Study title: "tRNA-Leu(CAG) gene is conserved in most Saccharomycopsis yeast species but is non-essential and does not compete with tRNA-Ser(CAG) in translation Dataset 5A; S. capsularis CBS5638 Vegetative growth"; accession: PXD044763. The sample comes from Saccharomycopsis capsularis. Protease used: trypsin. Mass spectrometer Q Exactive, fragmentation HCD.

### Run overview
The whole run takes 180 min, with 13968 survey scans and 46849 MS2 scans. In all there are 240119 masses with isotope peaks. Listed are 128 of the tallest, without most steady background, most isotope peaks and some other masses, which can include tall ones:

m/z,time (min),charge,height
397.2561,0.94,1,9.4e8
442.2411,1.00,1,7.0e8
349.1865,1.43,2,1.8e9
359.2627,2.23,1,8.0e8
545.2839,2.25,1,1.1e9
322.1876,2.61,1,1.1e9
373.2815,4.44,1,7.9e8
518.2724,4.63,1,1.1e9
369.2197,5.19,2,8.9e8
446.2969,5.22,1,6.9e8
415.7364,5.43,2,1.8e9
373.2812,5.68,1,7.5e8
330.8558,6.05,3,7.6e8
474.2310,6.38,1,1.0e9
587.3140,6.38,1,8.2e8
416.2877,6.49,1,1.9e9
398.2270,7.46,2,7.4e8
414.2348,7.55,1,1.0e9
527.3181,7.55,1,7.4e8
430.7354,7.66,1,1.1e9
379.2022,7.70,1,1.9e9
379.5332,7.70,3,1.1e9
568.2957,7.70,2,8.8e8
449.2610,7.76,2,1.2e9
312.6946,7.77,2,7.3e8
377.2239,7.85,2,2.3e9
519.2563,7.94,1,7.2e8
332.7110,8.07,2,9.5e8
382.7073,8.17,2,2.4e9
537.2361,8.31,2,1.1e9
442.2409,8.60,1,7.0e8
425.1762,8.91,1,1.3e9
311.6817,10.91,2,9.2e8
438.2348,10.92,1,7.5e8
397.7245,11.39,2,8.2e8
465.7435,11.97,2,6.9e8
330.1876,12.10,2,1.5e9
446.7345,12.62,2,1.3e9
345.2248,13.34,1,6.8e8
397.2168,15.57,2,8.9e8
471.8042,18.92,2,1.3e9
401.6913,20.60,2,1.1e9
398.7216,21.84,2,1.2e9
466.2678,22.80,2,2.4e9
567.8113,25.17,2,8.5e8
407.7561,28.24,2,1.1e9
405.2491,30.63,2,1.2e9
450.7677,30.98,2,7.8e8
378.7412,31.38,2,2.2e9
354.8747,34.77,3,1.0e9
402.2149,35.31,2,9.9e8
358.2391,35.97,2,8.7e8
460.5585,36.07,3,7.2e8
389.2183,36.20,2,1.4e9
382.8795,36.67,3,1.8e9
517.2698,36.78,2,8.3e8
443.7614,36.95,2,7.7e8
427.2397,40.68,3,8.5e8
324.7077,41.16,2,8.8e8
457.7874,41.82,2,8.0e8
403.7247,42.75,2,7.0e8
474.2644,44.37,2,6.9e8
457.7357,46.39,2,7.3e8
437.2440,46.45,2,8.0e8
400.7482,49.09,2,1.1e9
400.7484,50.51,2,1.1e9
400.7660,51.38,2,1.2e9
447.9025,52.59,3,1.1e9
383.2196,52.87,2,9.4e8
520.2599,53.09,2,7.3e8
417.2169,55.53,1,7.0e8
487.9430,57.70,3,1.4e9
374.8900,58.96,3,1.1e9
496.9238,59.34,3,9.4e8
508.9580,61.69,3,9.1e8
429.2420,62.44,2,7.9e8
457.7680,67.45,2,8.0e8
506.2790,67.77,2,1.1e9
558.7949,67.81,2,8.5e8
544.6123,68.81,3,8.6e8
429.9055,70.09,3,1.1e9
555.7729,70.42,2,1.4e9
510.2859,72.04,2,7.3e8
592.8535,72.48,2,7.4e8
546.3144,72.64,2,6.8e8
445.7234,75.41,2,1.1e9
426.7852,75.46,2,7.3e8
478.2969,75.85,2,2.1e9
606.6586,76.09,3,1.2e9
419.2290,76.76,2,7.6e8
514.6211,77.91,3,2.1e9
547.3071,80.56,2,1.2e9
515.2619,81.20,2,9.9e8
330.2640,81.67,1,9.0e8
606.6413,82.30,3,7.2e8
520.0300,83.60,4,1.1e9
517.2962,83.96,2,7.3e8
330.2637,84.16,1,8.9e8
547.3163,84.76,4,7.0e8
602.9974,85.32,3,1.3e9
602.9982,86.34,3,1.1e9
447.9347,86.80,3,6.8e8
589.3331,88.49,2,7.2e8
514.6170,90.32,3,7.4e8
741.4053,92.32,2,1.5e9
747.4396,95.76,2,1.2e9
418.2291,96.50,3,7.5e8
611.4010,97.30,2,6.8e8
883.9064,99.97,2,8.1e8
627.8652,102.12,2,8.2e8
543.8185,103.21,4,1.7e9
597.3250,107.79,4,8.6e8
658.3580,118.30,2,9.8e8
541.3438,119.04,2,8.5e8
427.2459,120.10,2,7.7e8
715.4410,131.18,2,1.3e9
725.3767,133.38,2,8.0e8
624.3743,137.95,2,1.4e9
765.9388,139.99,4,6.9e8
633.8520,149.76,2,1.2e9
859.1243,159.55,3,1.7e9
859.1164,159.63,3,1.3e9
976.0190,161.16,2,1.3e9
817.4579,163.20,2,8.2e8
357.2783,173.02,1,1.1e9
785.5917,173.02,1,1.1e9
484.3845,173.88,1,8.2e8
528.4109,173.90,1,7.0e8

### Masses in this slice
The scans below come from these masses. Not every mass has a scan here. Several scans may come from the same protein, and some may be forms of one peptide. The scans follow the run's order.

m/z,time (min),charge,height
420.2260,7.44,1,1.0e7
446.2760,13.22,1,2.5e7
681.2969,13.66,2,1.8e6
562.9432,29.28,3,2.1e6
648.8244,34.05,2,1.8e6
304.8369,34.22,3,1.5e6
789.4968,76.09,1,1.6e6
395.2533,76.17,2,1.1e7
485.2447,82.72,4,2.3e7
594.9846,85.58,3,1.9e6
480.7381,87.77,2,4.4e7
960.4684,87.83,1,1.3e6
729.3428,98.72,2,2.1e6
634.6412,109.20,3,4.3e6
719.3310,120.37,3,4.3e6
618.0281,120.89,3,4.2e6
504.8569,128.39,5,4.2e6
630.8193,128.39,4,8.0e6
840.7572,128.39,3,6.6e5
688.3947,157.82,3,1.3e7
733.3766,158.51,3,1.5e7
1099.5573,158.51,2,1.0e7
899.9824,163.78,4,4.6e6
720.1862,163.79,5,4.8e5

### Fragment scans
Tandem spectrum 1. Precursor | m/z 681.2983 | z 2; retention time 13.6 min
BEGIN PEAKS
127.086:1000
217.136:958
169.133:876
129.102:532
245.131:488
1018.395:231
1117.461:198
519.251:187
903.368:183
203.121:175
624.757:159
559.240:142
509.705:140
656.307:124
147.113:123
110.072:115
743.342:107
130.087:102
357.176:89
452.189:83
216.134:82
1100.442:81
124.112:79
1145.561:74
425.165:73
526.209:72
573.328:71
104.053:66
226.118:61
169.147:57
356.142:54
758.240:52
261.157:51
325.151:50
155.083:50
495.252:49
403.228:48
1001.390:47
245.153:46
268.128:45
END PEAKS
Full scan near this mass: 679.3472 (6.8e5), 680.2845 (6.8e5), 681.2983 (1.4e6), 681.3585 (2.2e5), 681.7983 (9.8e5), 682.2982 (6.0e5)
Peptide: LMVDC(cam)SHGNSNK (secure, 99%)
Fragment ions: a2 = 217.136, y1-H2O = 129.102, b2 = 245.131, y9 = 1018.395, y10 = 1117.461, y5 = 519.251, y8 = 903.368, y11++ = 624.757, y10++ = 559.240, y9++ = 509.705, y6 = 656.307, y1 = 147.113, imm H = 110.072, y7 = 743.342, y1-NH3 = 130.087, y8++ = 452.189, y10-NH3 = 1100.442, imm M = 104.053, y2 = 261.157, y9-NH3 = 1001.390

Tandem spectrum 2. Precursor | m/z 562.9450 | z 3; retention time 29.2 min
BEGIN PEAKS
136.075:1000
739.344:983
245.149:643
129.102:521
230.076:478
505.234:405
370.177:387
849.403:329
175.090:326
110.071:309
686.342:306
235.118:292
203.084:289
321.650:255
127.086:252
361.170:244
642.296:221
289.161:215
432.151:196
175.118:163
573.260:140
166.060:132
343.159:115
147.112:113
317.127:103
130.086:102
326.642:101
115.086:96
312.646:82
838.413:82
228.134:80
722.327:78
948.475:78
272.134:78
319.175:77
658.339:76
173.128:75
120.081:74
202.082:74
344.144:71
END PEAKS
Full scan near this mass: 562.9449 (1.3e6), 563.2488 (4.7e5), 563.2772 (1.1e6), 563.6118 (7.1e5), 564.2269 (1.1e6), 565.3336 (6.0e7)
Peptide: KGASDGGLYVPHSENR (secure, 99%)
Fragment ions: imm Y = 136.075, y6 = 739.344, internal-DGG = 230.076, y4 = 505.234, y6++ = 370.177, b9 = 849.403, imm H = 110.071, b8 = 686.342, internal-PH = 235.118, y5++ = 321.650, y6-H2O++ = 361.170, y5 = 642.296, y2 = 289.161, y1 = 175.118, b7 = 573.260, internal-DGGL = 343.159, y5-H2O++ = 312.646, y7 = 838.413, internal-GGL = 228.134, b10 = 948.475, y2-NH3 = 272.134

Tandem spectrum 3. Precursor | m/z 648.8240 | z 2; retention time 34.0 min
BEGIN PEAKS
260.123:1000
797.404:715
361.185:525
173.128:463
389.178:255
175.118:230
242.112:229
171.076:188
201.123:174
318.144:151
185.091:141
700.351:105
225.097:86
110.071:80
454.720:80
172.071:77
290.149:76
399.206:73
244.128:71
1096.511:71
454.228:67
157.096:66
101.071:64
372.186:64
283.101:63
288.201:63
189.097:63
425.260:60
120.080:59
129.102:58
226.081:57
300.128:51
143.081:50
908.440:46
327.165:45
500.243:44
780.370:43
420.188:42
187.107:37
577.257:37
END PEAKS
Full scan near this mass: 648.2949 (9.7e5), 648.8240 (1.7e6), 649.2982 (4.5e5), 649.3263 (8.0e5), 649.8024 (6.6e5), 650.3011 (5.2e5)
Peptide: SIGNQPGSMHLR (secure, 99%)
Fragment ions: y7 = 797.404, a2 = 173.128, y1 = 175.118, internal-PGS = 242.112, b2 = 201.123, y6 = 700.351, imm H = 110.071, y8-NH3++ = 454.720, internal-GN = 172.071, y7++ = 399.206, y8-H2O++ = 454.228, imm Q = 101.071, b4 = 372.186, y2 = 288.201, y3 = 425.260, internal-GNQ = 300.128, y8-NH3 = 908.440, b5 = 500.243

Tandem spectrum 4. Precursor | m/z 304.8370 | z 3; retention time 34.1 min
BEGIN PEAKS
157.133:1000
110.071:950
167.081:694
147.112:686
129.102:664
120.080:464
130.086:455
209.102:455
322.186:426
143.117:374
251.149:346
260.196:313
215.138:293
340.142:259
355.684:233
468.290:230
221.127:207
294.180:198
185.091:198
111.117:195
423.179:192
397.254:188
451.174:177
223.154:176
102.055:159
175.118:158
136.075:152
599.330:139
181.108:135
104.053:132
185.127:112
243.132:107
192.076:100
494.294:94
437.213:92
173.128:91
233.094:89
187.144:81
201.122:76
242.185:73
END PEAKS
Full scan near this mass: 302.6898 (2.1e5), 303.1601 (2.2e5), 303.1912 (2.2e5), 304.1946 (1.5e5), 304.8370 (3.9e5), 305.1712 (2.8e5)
Peptide: ALEMAHLK (secure, 99%)
Fragment ions: a2 = 157.133, imm H = 110.071, y1 = 147.112, y1-H2O = 129.102, y1-NH3 = 130.086, internal-AHL = 322.186, y2 = 260.196, internal-MAH = 340.142, y6-H2O++ = 355.684, y4 = 468.290, y3 = 397.254, imm E = 102.055, y5 = 599.330, imm M = 104.053, b2 = 185.127, y2-H2O = 242.185

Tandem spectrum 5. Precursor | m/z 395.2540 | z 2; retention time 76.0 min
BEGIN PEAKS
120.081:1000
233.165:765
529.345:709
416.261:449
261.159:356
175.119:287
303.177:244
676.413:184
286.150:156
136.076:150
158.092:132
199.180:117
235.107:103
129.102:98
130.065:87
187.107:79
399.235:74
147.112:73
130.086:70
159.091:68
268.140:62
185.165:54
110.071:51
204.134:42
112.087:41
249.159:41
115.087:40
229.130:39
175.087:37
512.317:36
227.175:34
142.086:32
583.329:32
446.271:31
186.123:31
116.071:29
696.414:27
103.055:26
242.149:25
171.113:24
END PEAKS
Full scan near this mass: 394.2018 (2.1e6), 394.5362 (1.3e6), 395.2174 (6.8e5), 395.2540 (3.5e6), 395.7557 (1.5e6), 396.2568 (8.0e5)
Peptide: IFIIGAR (secure, 99%)
Fragment ions: imm F = 120.081, a2 = 233.165, y5 = 529.345, y4 = 416.261, b2 = 261.159, y1 = 175.119, y3 = 303.177, y6 = 676.413, y3-NH3 = 286.150, y1-NH3 = 158.092, internal-II-CO = 199.180, y4-NH3 = 399.235, imm R-NH3 = 112.087, y2-NH3 = 229.130, y5-NH3 = 512.317, internal-II = 227.175, internal-IGA = 242.149, internal-IG = 171.113

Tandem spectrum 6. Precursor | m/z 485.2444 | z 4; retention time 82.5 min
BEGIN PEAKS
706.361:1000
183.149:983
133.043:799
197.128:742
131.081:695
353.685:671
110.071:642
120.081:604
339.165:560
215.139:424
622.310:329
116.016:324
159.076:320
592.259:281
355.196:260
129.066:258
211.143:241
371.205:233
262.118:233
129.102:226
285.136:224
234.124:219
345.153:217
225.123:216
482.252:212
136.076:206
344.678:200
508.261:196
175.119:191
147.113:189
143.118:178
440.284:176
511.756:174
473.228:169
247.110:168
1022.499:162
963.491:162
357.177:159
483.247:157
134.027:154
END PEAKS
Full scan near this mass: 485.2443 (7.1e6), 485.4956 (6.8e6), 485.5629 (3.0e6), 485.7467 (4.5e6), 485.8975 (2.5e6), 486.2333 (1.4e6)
Peptide: E(me)VNFTC(cam)PLSGIPTHHSK (uncertain, 40%)
Fragment ions: y6 = 706.361, internal-PL-CO = 183.149, imm C(cam) = 133.043, y6++ = 353.685, imm H = 110.071, imm F = 120.081, b3-H2O = 339.165, a2 = 215.139, internal-PLSG = 355.196, internal-PL = 211.143, y3 = 371.205, internal-NF = 262.118, y1-H2O = 129.102, internal-NF-CO = 234.124, b2-H2O = 225.123, y9++ = 482.252, y6-H2O++ = 344.678, y4 = 508.261, y1 = 147.113, internal-PTHH = 473.228, y9 = 963.491, b3 = 357.177

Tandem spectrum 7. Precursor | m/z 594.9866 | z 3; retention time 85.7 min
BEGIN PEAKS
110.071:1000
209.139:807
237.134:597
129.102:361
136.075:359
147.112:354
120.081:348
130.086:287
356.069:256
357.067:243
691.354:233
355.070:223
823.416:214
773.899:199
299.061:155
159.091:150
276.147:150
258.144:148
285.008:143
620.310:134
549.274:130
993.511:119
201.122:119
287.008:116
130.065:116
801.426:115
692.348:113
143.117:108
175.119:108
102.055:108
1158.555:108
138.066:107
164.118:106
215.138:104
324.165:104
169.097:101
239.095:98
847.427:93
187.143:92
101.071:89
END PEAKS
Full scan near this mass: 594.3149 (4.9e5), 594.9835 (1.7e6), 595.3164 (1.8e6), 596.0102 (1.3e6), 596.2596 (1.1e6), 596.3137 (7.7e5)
Peptide: HVSPAGAAVGLPLSDIEK + a sodium ion in place of a proton (+21.982 Da) (site open) (probable, 90%)
Fragment ions: imm H = 110.071, a2 = 209.139, b2 = 237.134, y1-H2O = 129.102, y1 = 147.112, y1-NH3 = 130.086, b8 = 691.354, y7 = 823.416, y16++ = 773.899, y2-H2O = 258.144, b7 = 620.310, b6 = 549.274, y9 = 993.511, internal-LS = 201.122, y2-NH3++ = 130.065, imm E = 102.055, b3 = 324.165, internal-PA = 169.097, b10 = 847.427

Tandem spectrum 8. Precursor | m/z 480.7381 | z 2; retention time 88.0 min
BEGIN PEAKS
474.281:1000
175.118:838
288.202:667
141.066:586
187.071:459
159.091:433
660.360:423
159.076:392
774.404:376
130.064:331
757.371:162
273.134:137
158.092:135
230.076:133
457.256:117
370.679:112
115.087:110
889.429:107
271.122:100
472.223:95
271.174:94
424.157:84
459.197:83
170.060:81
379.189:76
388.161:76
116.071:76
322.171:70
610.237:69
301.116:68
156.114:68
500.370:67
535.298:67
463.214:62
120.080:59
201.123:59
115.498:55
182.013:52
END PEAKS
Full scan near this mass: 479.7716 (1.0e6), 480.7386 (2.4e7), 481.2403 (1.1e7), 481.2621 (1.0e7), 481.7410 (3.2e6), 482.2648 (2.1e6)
Peptide: AN(deam)NWWLR (secure, 99%)
Fragment ions: y3 = 474.281, y1 = 175.118, y2 = 288.202, b2 = 187.071, imm W = 159.091, y4 = 660.360, a2 = 159.076, y5 = 774.404, y5-NH3 = 757.371, y1-NH3 = 158.092, internal-N(deam)N = 230.076, y3-NH3 = 457.256, y6 = 889.429, parent-NH3++ = 472.223, y2-NH3 = 271.174, y5-NH3++ = 379.189, y4-NH3++ = 322.171, b3 = 301.116

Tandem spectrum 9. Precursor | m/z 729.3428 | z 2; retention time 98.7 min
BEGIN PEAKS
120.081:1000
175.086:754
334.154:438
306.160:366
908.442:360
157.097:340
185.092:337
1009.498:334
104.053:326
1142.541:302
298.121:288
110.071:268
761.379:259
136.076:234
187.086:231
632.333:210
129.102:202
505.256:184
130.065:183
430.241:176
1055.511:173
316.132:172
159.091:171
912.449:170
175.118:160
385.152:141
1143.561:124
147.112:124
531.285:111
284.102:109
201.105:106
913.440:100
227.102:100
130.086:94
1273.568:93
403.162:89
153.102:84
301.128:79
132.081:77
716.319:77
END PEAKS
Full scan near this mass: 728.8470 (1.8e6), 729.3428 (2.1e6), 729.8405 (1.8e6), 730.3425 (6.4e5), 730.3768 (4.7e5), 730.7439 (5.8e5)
Peptide: SPMSFFETTPTGR (secure, 99%)
Fragment ions: imm F = 120.081, y8 = 908.442, a2 = 157.097, b2 = 185.092, imm M = 104.053, y10 = 1142.541, b3-H2O = 298.121, y7 = 761.379, y6 = 632.333, y4 = 430.241, y9 = 1055.511, b3 = 316.132, y1 = 175.118, b4-H2O = 385.152, y5 = 531.285, y11 = 1273.568, b4 = 403.162

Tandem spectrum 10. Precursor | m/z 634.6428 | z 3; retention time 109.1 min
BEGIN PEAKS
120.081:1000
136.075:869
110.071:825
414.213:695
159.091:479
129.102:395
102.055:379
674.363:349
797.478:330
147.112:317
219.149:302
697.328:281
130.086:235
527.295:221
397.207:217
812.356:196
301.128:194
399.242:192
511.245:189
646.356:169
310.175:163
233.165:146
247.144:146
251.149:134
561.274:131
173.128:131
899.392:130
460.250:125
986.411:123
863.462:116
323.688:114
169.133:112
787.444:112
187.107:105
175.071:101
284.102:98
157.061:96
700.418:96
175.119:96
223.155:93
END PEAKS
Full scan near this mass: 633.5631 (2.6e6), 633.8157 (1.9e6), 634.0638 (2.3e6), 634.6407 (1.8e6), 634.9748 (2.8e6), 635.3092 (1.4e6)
Peptide: IYHIFLESSDWNSYK (secure, 99%)
Fragment ions: imm F = 120.081, imm Y = 136.075, imm H = 110.071, b3 = 414.213, imm W = 159.091, y1-H2O = 129.102, imm E = 102.055, b5 = 674.363, y1 = 147.112, y5 = 697.328, y1-NH3 = 130.086, b4 = 527.295, y3 = 397.207, y6 = 812.356, internal-YH = 301.128, y4 = 511.245, y2 = 310.175, internal-HI = 251.149, y7 = 899.392, y8 = 986.411, b6 = 787.444, internal-SS = 175.071, internal-SS-H2O = 157.061, internal-HI-CO = 223.155

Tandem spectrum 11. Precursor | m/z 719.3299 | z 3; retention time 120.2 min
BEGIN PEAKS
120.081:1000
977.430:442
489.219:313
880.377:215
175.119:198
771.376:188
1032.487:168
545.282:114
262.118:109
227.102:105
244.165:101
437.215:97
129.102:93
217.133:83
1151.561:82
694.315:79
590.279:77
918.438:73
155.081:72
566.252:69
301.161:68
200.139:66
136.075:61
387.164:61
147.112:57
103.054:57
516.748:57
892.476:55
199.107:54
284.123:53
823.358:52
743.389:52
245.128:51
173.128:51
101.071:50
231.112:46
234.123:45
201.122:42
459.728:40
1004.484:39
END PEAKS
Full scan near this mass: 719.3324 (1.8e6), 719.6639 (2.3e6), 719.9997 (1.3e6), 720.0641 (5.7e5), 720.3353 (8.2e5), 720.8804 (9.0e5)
Peptide: SGRPFPEFNFPADQEFDR (secure, 99%)
Fragment ions: imm F = 120.081, y8 = 977.430, y8++ = 489.219, y7 = 880.377, y1 = 175.119, b7 = 771.376, b9 = 1032.487, b5 = 545.282, internal-FN = 262.118, internal-PE = 227.102, y3 = 437.215, internal-PF-CO = 217.133, y5 = 694.315, b10++ = 590.279, b8 = 918.438, y4 = 566.252, b3 = 301.161, b9++ = 516.748, internal-PE-CO = 199.107, internal-PAD = 284.123, internal-PF = 245.128, imm Q = 101.071, internal-FN-CO = 234.123, b8++ = 459.728

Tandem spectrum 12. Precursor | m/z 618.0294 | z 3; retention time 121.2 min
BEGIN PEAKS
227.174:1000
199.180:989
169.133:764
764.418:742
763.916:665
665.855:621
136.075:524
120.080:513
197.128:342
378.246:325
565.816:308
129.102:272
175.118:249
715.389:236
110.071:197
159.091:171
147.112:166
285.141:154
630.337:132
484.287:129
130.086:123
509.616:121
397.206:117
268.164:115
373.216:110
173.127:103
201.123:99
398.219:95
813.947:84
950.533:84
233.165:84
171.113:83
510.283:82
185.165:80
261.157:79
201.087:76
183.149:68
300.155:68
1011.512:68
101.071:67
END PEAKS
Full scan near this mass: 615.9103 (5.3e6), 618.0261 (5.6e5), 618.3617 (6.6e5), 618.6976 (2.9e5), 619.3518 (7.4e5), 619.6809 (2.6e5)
Peptide: LLVPVAEYPDLLRPTR (secure, 99%)
Fragment ions: b2 = 227.174, a2 = 199.180, internal-VP-CO = 169.133, y13++ M+1 = 764.418, y13++ = 763.916, y11++ = 665.855, imm Y = 136.075, internal-VP = 197.128, y6++ = 378.246, y9++ = 565.816, y1 = 175.118, y12++ = 715.389, y10++ = 630.337, y8++ = 484.287, y13+++ = 509.616, internal-PVAE = 397.206, internal-PVA = 268.164, y3 = 373.216, y8-NH3 = 950.533, internal-VA = 171.113, internal-AE = 201.087, internal-VAE = 300.155

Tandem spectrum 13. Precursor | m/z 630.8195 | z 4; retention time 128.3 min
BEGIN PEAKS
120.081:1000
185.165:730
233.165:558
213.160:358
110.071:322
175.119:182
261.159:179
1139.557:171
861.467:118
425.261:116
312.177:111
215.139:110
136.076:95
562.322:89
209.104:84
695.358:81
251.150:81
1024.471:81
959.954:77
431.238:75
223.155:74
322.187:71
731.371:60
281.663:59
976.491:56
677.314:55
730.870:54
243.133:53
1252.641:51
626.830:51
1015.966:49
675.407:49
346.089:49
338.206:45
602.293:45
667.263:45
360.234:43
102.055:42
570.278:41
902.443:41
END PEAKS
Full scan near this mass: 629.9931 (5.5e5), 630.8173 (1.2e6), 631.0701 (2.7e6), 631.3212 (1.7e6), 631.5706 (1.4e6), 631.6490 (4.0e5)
Peptide: VLFLEDDDIAHIYDGELHIHR (secure, 99%)
Fragment ions: imm F = 120.081, a2 = 185.165, internal-LF-CO = 233.165, b2 = 213.160, imm H = 110.071, y1 = 175.119, internal-LF = 261.159, y9 = 1139.557, y7 = 861.467, y3 = 425.261, y2 = 312.177, internal-LE-CO = 215.139, imm Y = 136.076, y4 = 562.322, internal-AH = 209.104, y11++ = 695.358, internal-HI = 251.150, y17++ = 1024.471, y16++ = 959.954, y7++ = 431.238, internal-HI-CO = 223.155, internal-IAH = 322.187, y12++ M+1 = 731.371, y4++ = 281.663, y8 = 976.491, y12++ = 730.870, internal-LE = 243.133, y10 = 1252.641, y10++ = 626.830, y17-NH3++ = 1015.966, y5 = 675.407, internal-DDD = 346.089, y5++ = 338.206, imm E = 102.055, y9++ = 570.278, y15++ = 902.443

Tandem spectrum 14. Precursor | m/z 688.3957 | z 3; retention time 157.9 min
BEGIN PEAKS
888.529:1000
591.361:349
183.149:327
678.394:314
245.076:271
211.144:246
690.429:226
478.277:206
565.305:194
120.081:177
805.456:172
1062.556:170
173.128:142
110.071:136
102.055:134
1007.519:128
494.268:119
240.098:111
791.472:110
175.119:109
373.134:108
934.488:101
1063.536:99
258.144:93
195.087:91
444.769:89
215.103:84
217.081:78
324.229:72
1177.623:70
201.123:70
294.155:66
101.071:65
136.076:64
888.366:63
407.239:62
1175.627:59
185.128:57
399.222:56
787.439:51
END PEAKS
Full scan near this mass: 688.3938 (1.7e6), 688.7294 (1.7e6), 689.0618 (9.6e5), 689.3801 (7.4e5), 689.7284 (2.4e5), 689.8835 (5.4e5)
Peptide: no reliable match

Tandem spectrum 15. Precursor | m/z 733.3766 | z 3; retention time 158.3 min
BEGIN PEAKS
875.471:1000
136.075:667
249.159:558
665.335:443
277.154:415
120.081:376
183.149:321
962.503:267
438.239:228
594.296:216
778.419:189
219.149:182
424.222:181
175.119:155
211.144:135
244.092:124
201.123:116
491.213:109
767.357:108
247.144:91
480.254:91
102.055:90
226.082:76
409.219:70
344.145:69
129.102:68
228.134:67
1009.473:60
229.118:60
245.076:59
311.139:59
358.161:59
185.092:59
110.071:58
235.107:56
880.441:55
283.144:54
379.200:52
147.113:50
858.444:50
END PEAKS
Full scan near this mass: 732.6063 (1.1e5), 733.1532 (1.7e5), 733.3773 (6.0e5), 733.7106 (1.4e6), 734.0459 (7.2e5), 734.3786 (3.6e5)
Peptide: IYFVQ(deam)DIENLSPLANAYAR (probable, 95%)
Fragment ions: y8 = 875.471, imm Y = 136.075, a2 = 249.159, y6 = 665.335, b2 = 277.154, imm F = 120.081, internal-PL-CO = 183.149, y9 = 962.503, y8++ = 438.239, y5 = 594.296, y7 = 778.419, internal-FV-CO = 219.149, b3 = 424.222, y1 = 175.119, internal-PL = 211.144, internal-EN = 244.092, internal-LS = 201.123, internal-FVQ(deam)D = 491.213, b6 = 767.357, internal-FV = 247.144, y4 = 480.254, imm E = 102.055, internal-EN-H2O = 226.082, y3 = 409.219, internal-VQ(deam)D = 344.145, internal-NL = 228.134, internal-VQ(deam) = 229.118, internal-Q(deam)D = 245.076, internal-YF = 311.139, internal-Q(deam)DI = 358.161, internal-SP = 185.092, internal-AY = 235.107, b7 = 880.441, internal-YF-CO = 283.144, y8-NH3 = 858.444

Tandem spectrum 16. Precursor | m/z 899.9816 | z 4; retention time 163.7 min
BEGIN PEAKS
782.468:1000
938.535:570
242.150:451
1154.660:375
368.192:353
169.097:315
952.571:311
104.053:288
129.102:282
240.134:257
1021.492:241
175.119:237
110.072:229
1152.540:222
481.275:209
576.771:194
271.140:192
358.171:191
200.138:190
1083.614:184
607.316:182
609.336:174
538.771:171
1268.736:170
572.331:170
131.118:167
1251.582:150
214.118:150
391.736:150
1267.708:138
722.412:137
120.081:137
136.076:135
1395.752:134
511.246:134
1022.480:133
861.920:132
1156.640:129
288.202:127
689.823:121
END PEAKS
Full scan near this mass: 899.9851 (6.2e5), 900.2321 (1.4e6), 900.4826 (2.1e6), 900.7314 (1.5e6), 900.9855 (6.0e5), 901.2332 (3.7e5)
Peptide: LQVEHPTSEMVSGVNLPAAQLQIAMGIPLHFIR (probable, 90%)
Fragment ions: y6 = 782.468, y17++ = 938.535, b2 = 242.150, y10 = 1154.660, internal-PAAQ = 368.192, internal-PA = 169.097, y8 = 952.571, imm M = 104.053, internal-PAA = 240.134, b9 = 1021.492, y1 = 175.119, imm H = 110.072, b10 = 1152.540, internal-PAAQL = 481.275, b10++ = 576.771, internal-GVN = 271.140, internal-SGVN = 358.171, y9 = 1083.614, b5 = 607.316, internal-PAAQLQ = 609.336, y4 = 572.331, internal-VN = 214.118, y6++ = 391.736, imm F = 120.081, b9++ = 511.246, y2 = 288.202, b13-NH3++ = 689.823

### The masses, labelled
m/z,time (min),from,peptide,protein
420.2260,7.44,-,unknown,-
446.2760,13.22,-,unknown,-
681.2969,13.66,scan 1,LMVDC(cam)SHGNSNK,Phospho-2-dehydro-3-deoxyheptonate aldolase (A0AAV5QEW4)
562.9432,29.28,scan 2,KGASDGGLYVPHSENR,Ribosomal 60S subunit protein L5 (A0AAV5QNY9)
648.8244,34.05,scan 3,SIGNQPGSMHLR,Acetyl-CoA carboxylase (A0AAV5QGQ6)
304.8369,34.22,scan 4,ALEMAHLK,ATP-binding cassette bilirubin transporter (A0AAV5QI02)
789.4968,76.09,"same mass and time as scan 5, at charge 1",IFIIGAR,Mss51 protein (A0AAV5QU53)
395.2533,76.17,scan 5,IFIIGAR,Mss51 protein (A0AAV5QU53)
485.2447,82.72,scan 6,E(me)VNFTC(cam)PLSGIPTHHSK (only a guess),"Mss51 protein (A0AAV5QU53), if the peptide is right"
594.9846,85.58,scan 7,HVSPAGAAVGLPLSDIEK + a sodium ion in place of a proton (+21.982 Da) (site open),Bifunctional phosphoribosylaminoimidazolecarboxamide formyltransferase/IMP cyclohydrolase (A0AAV5QJJ6)
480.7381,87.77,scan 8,AN(deam)NWWLR,Bifunctional phosphoribosylaminoimidazolecarboxamide formyltransferase/IMP cyclohydrolase (A0AAV5QJJ6)
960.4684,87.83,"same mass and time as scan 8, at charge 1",AN(deam)NWWLR,Bifunctional phosphoribosylaminoimidazolecarboxamide formyltransferase/IMP cyclohydrolase (A0AAV5QJJ6)
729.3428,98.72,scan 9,SPMSFFETTPTGR,ATP-binding cassette bilirubin transporter (A0AAV5QI02)
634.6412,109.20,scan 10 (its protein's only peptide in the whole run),IYHIFLESSDWNSYK,Sorting nexin-4 (A0AAV5QKL2) (rests on one peptide)
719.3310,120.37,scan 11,SGRPFPEFNFPADQEFDR,Mss51 protein (A0AAV5QU53)
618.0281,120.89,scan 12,LLVPVAEYPDLLRPTR,Transcription elongation factor SPT5 (A0AAV5QQ33)
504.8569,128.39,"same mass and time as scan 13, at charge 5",VLFLEDDDIAHIYDGELHIHR,glutamine--fructose-6-phosphate transaminase (isomerizing) (A0AAV5QLC1)
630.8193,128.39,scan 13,VLFLEDDDIAHIYDGELHIHR,glutamine--fructose-6-phosphate transaminase (isomerizing) (A0AAV5QLC1)
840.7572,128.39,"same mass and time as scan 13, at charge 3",VLFLEDDDIAHIYDGELHIHR,glutamine--fructose-6-phosphate transaminase (isomerizing) (A0AAV5QLC1)
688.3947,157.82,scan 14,unknown,-
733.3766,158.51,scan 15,IYFVQ(deam)DIENLSPLANAYAR,Bifunctional phosphoribosylaminoimidazolecarboxamide formyltransferase/IMP cyclohydrolase (A0AAV5QJJ6)
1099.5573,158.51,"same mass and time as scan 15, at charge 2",IYFVQ(deam)DIENLSPLANAYAR,Bifunctional phosphoribosylaminoimidazolecarboxamide formyltransferase/IMP cyclohydrolase (A0AAV5QJJ6)
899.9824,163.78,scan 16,LQVEHPTSEMVSGVNLPAAQLQIAMGIPLHFIR,Acetyl-CoA carboxylase (A0AAV5QGQ6)
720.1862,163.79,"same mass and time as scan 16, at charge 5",LQVEHPTSEMVSGVNLPAAQLQIAMGIPLHFIR,Acetyl-CoA carboxylase (A0AAV5QGQ6)

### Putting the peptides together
- Scans 3 and 16: 2 peptides of Acetyl-CoA carboxylase (DASC09_011690, A0AAV5QGQ6, Saccharomycopsis crataegensis). These scans cover residues 377-409 and 1467-1478 of its 2227 residues.
- Scans 4 and 9: 2 peptides of ATP-binding cassette bilirubin transporter (DASC09_015420, A0AAV5QI02, Saccharomycopsis crataegensis). These scans cover residues 1074-1086 and 1420-1427 of its 1578 residues.
- Scans 5 and 11: 2 peptides of Mss51 protein (DASC09_055850, A0AAV5QU53, Saccharomycopsis crataegensis). These scans cover residues 130-147 and 235-241 of its 427 residues. Scan 6 may belong here too.
- Scans 7, 8 and 15: 3 peptides of Bifunctional phosphoribosylaminoimidazolecarboxamide formyltransferase/IMP cyclohydrolase (DASC09_018750, A0AAV5QJJ6, Saccharomycopsis crataegensis). These scans cover residues 264-281, 283-301 and 458-464 of its 589 residues.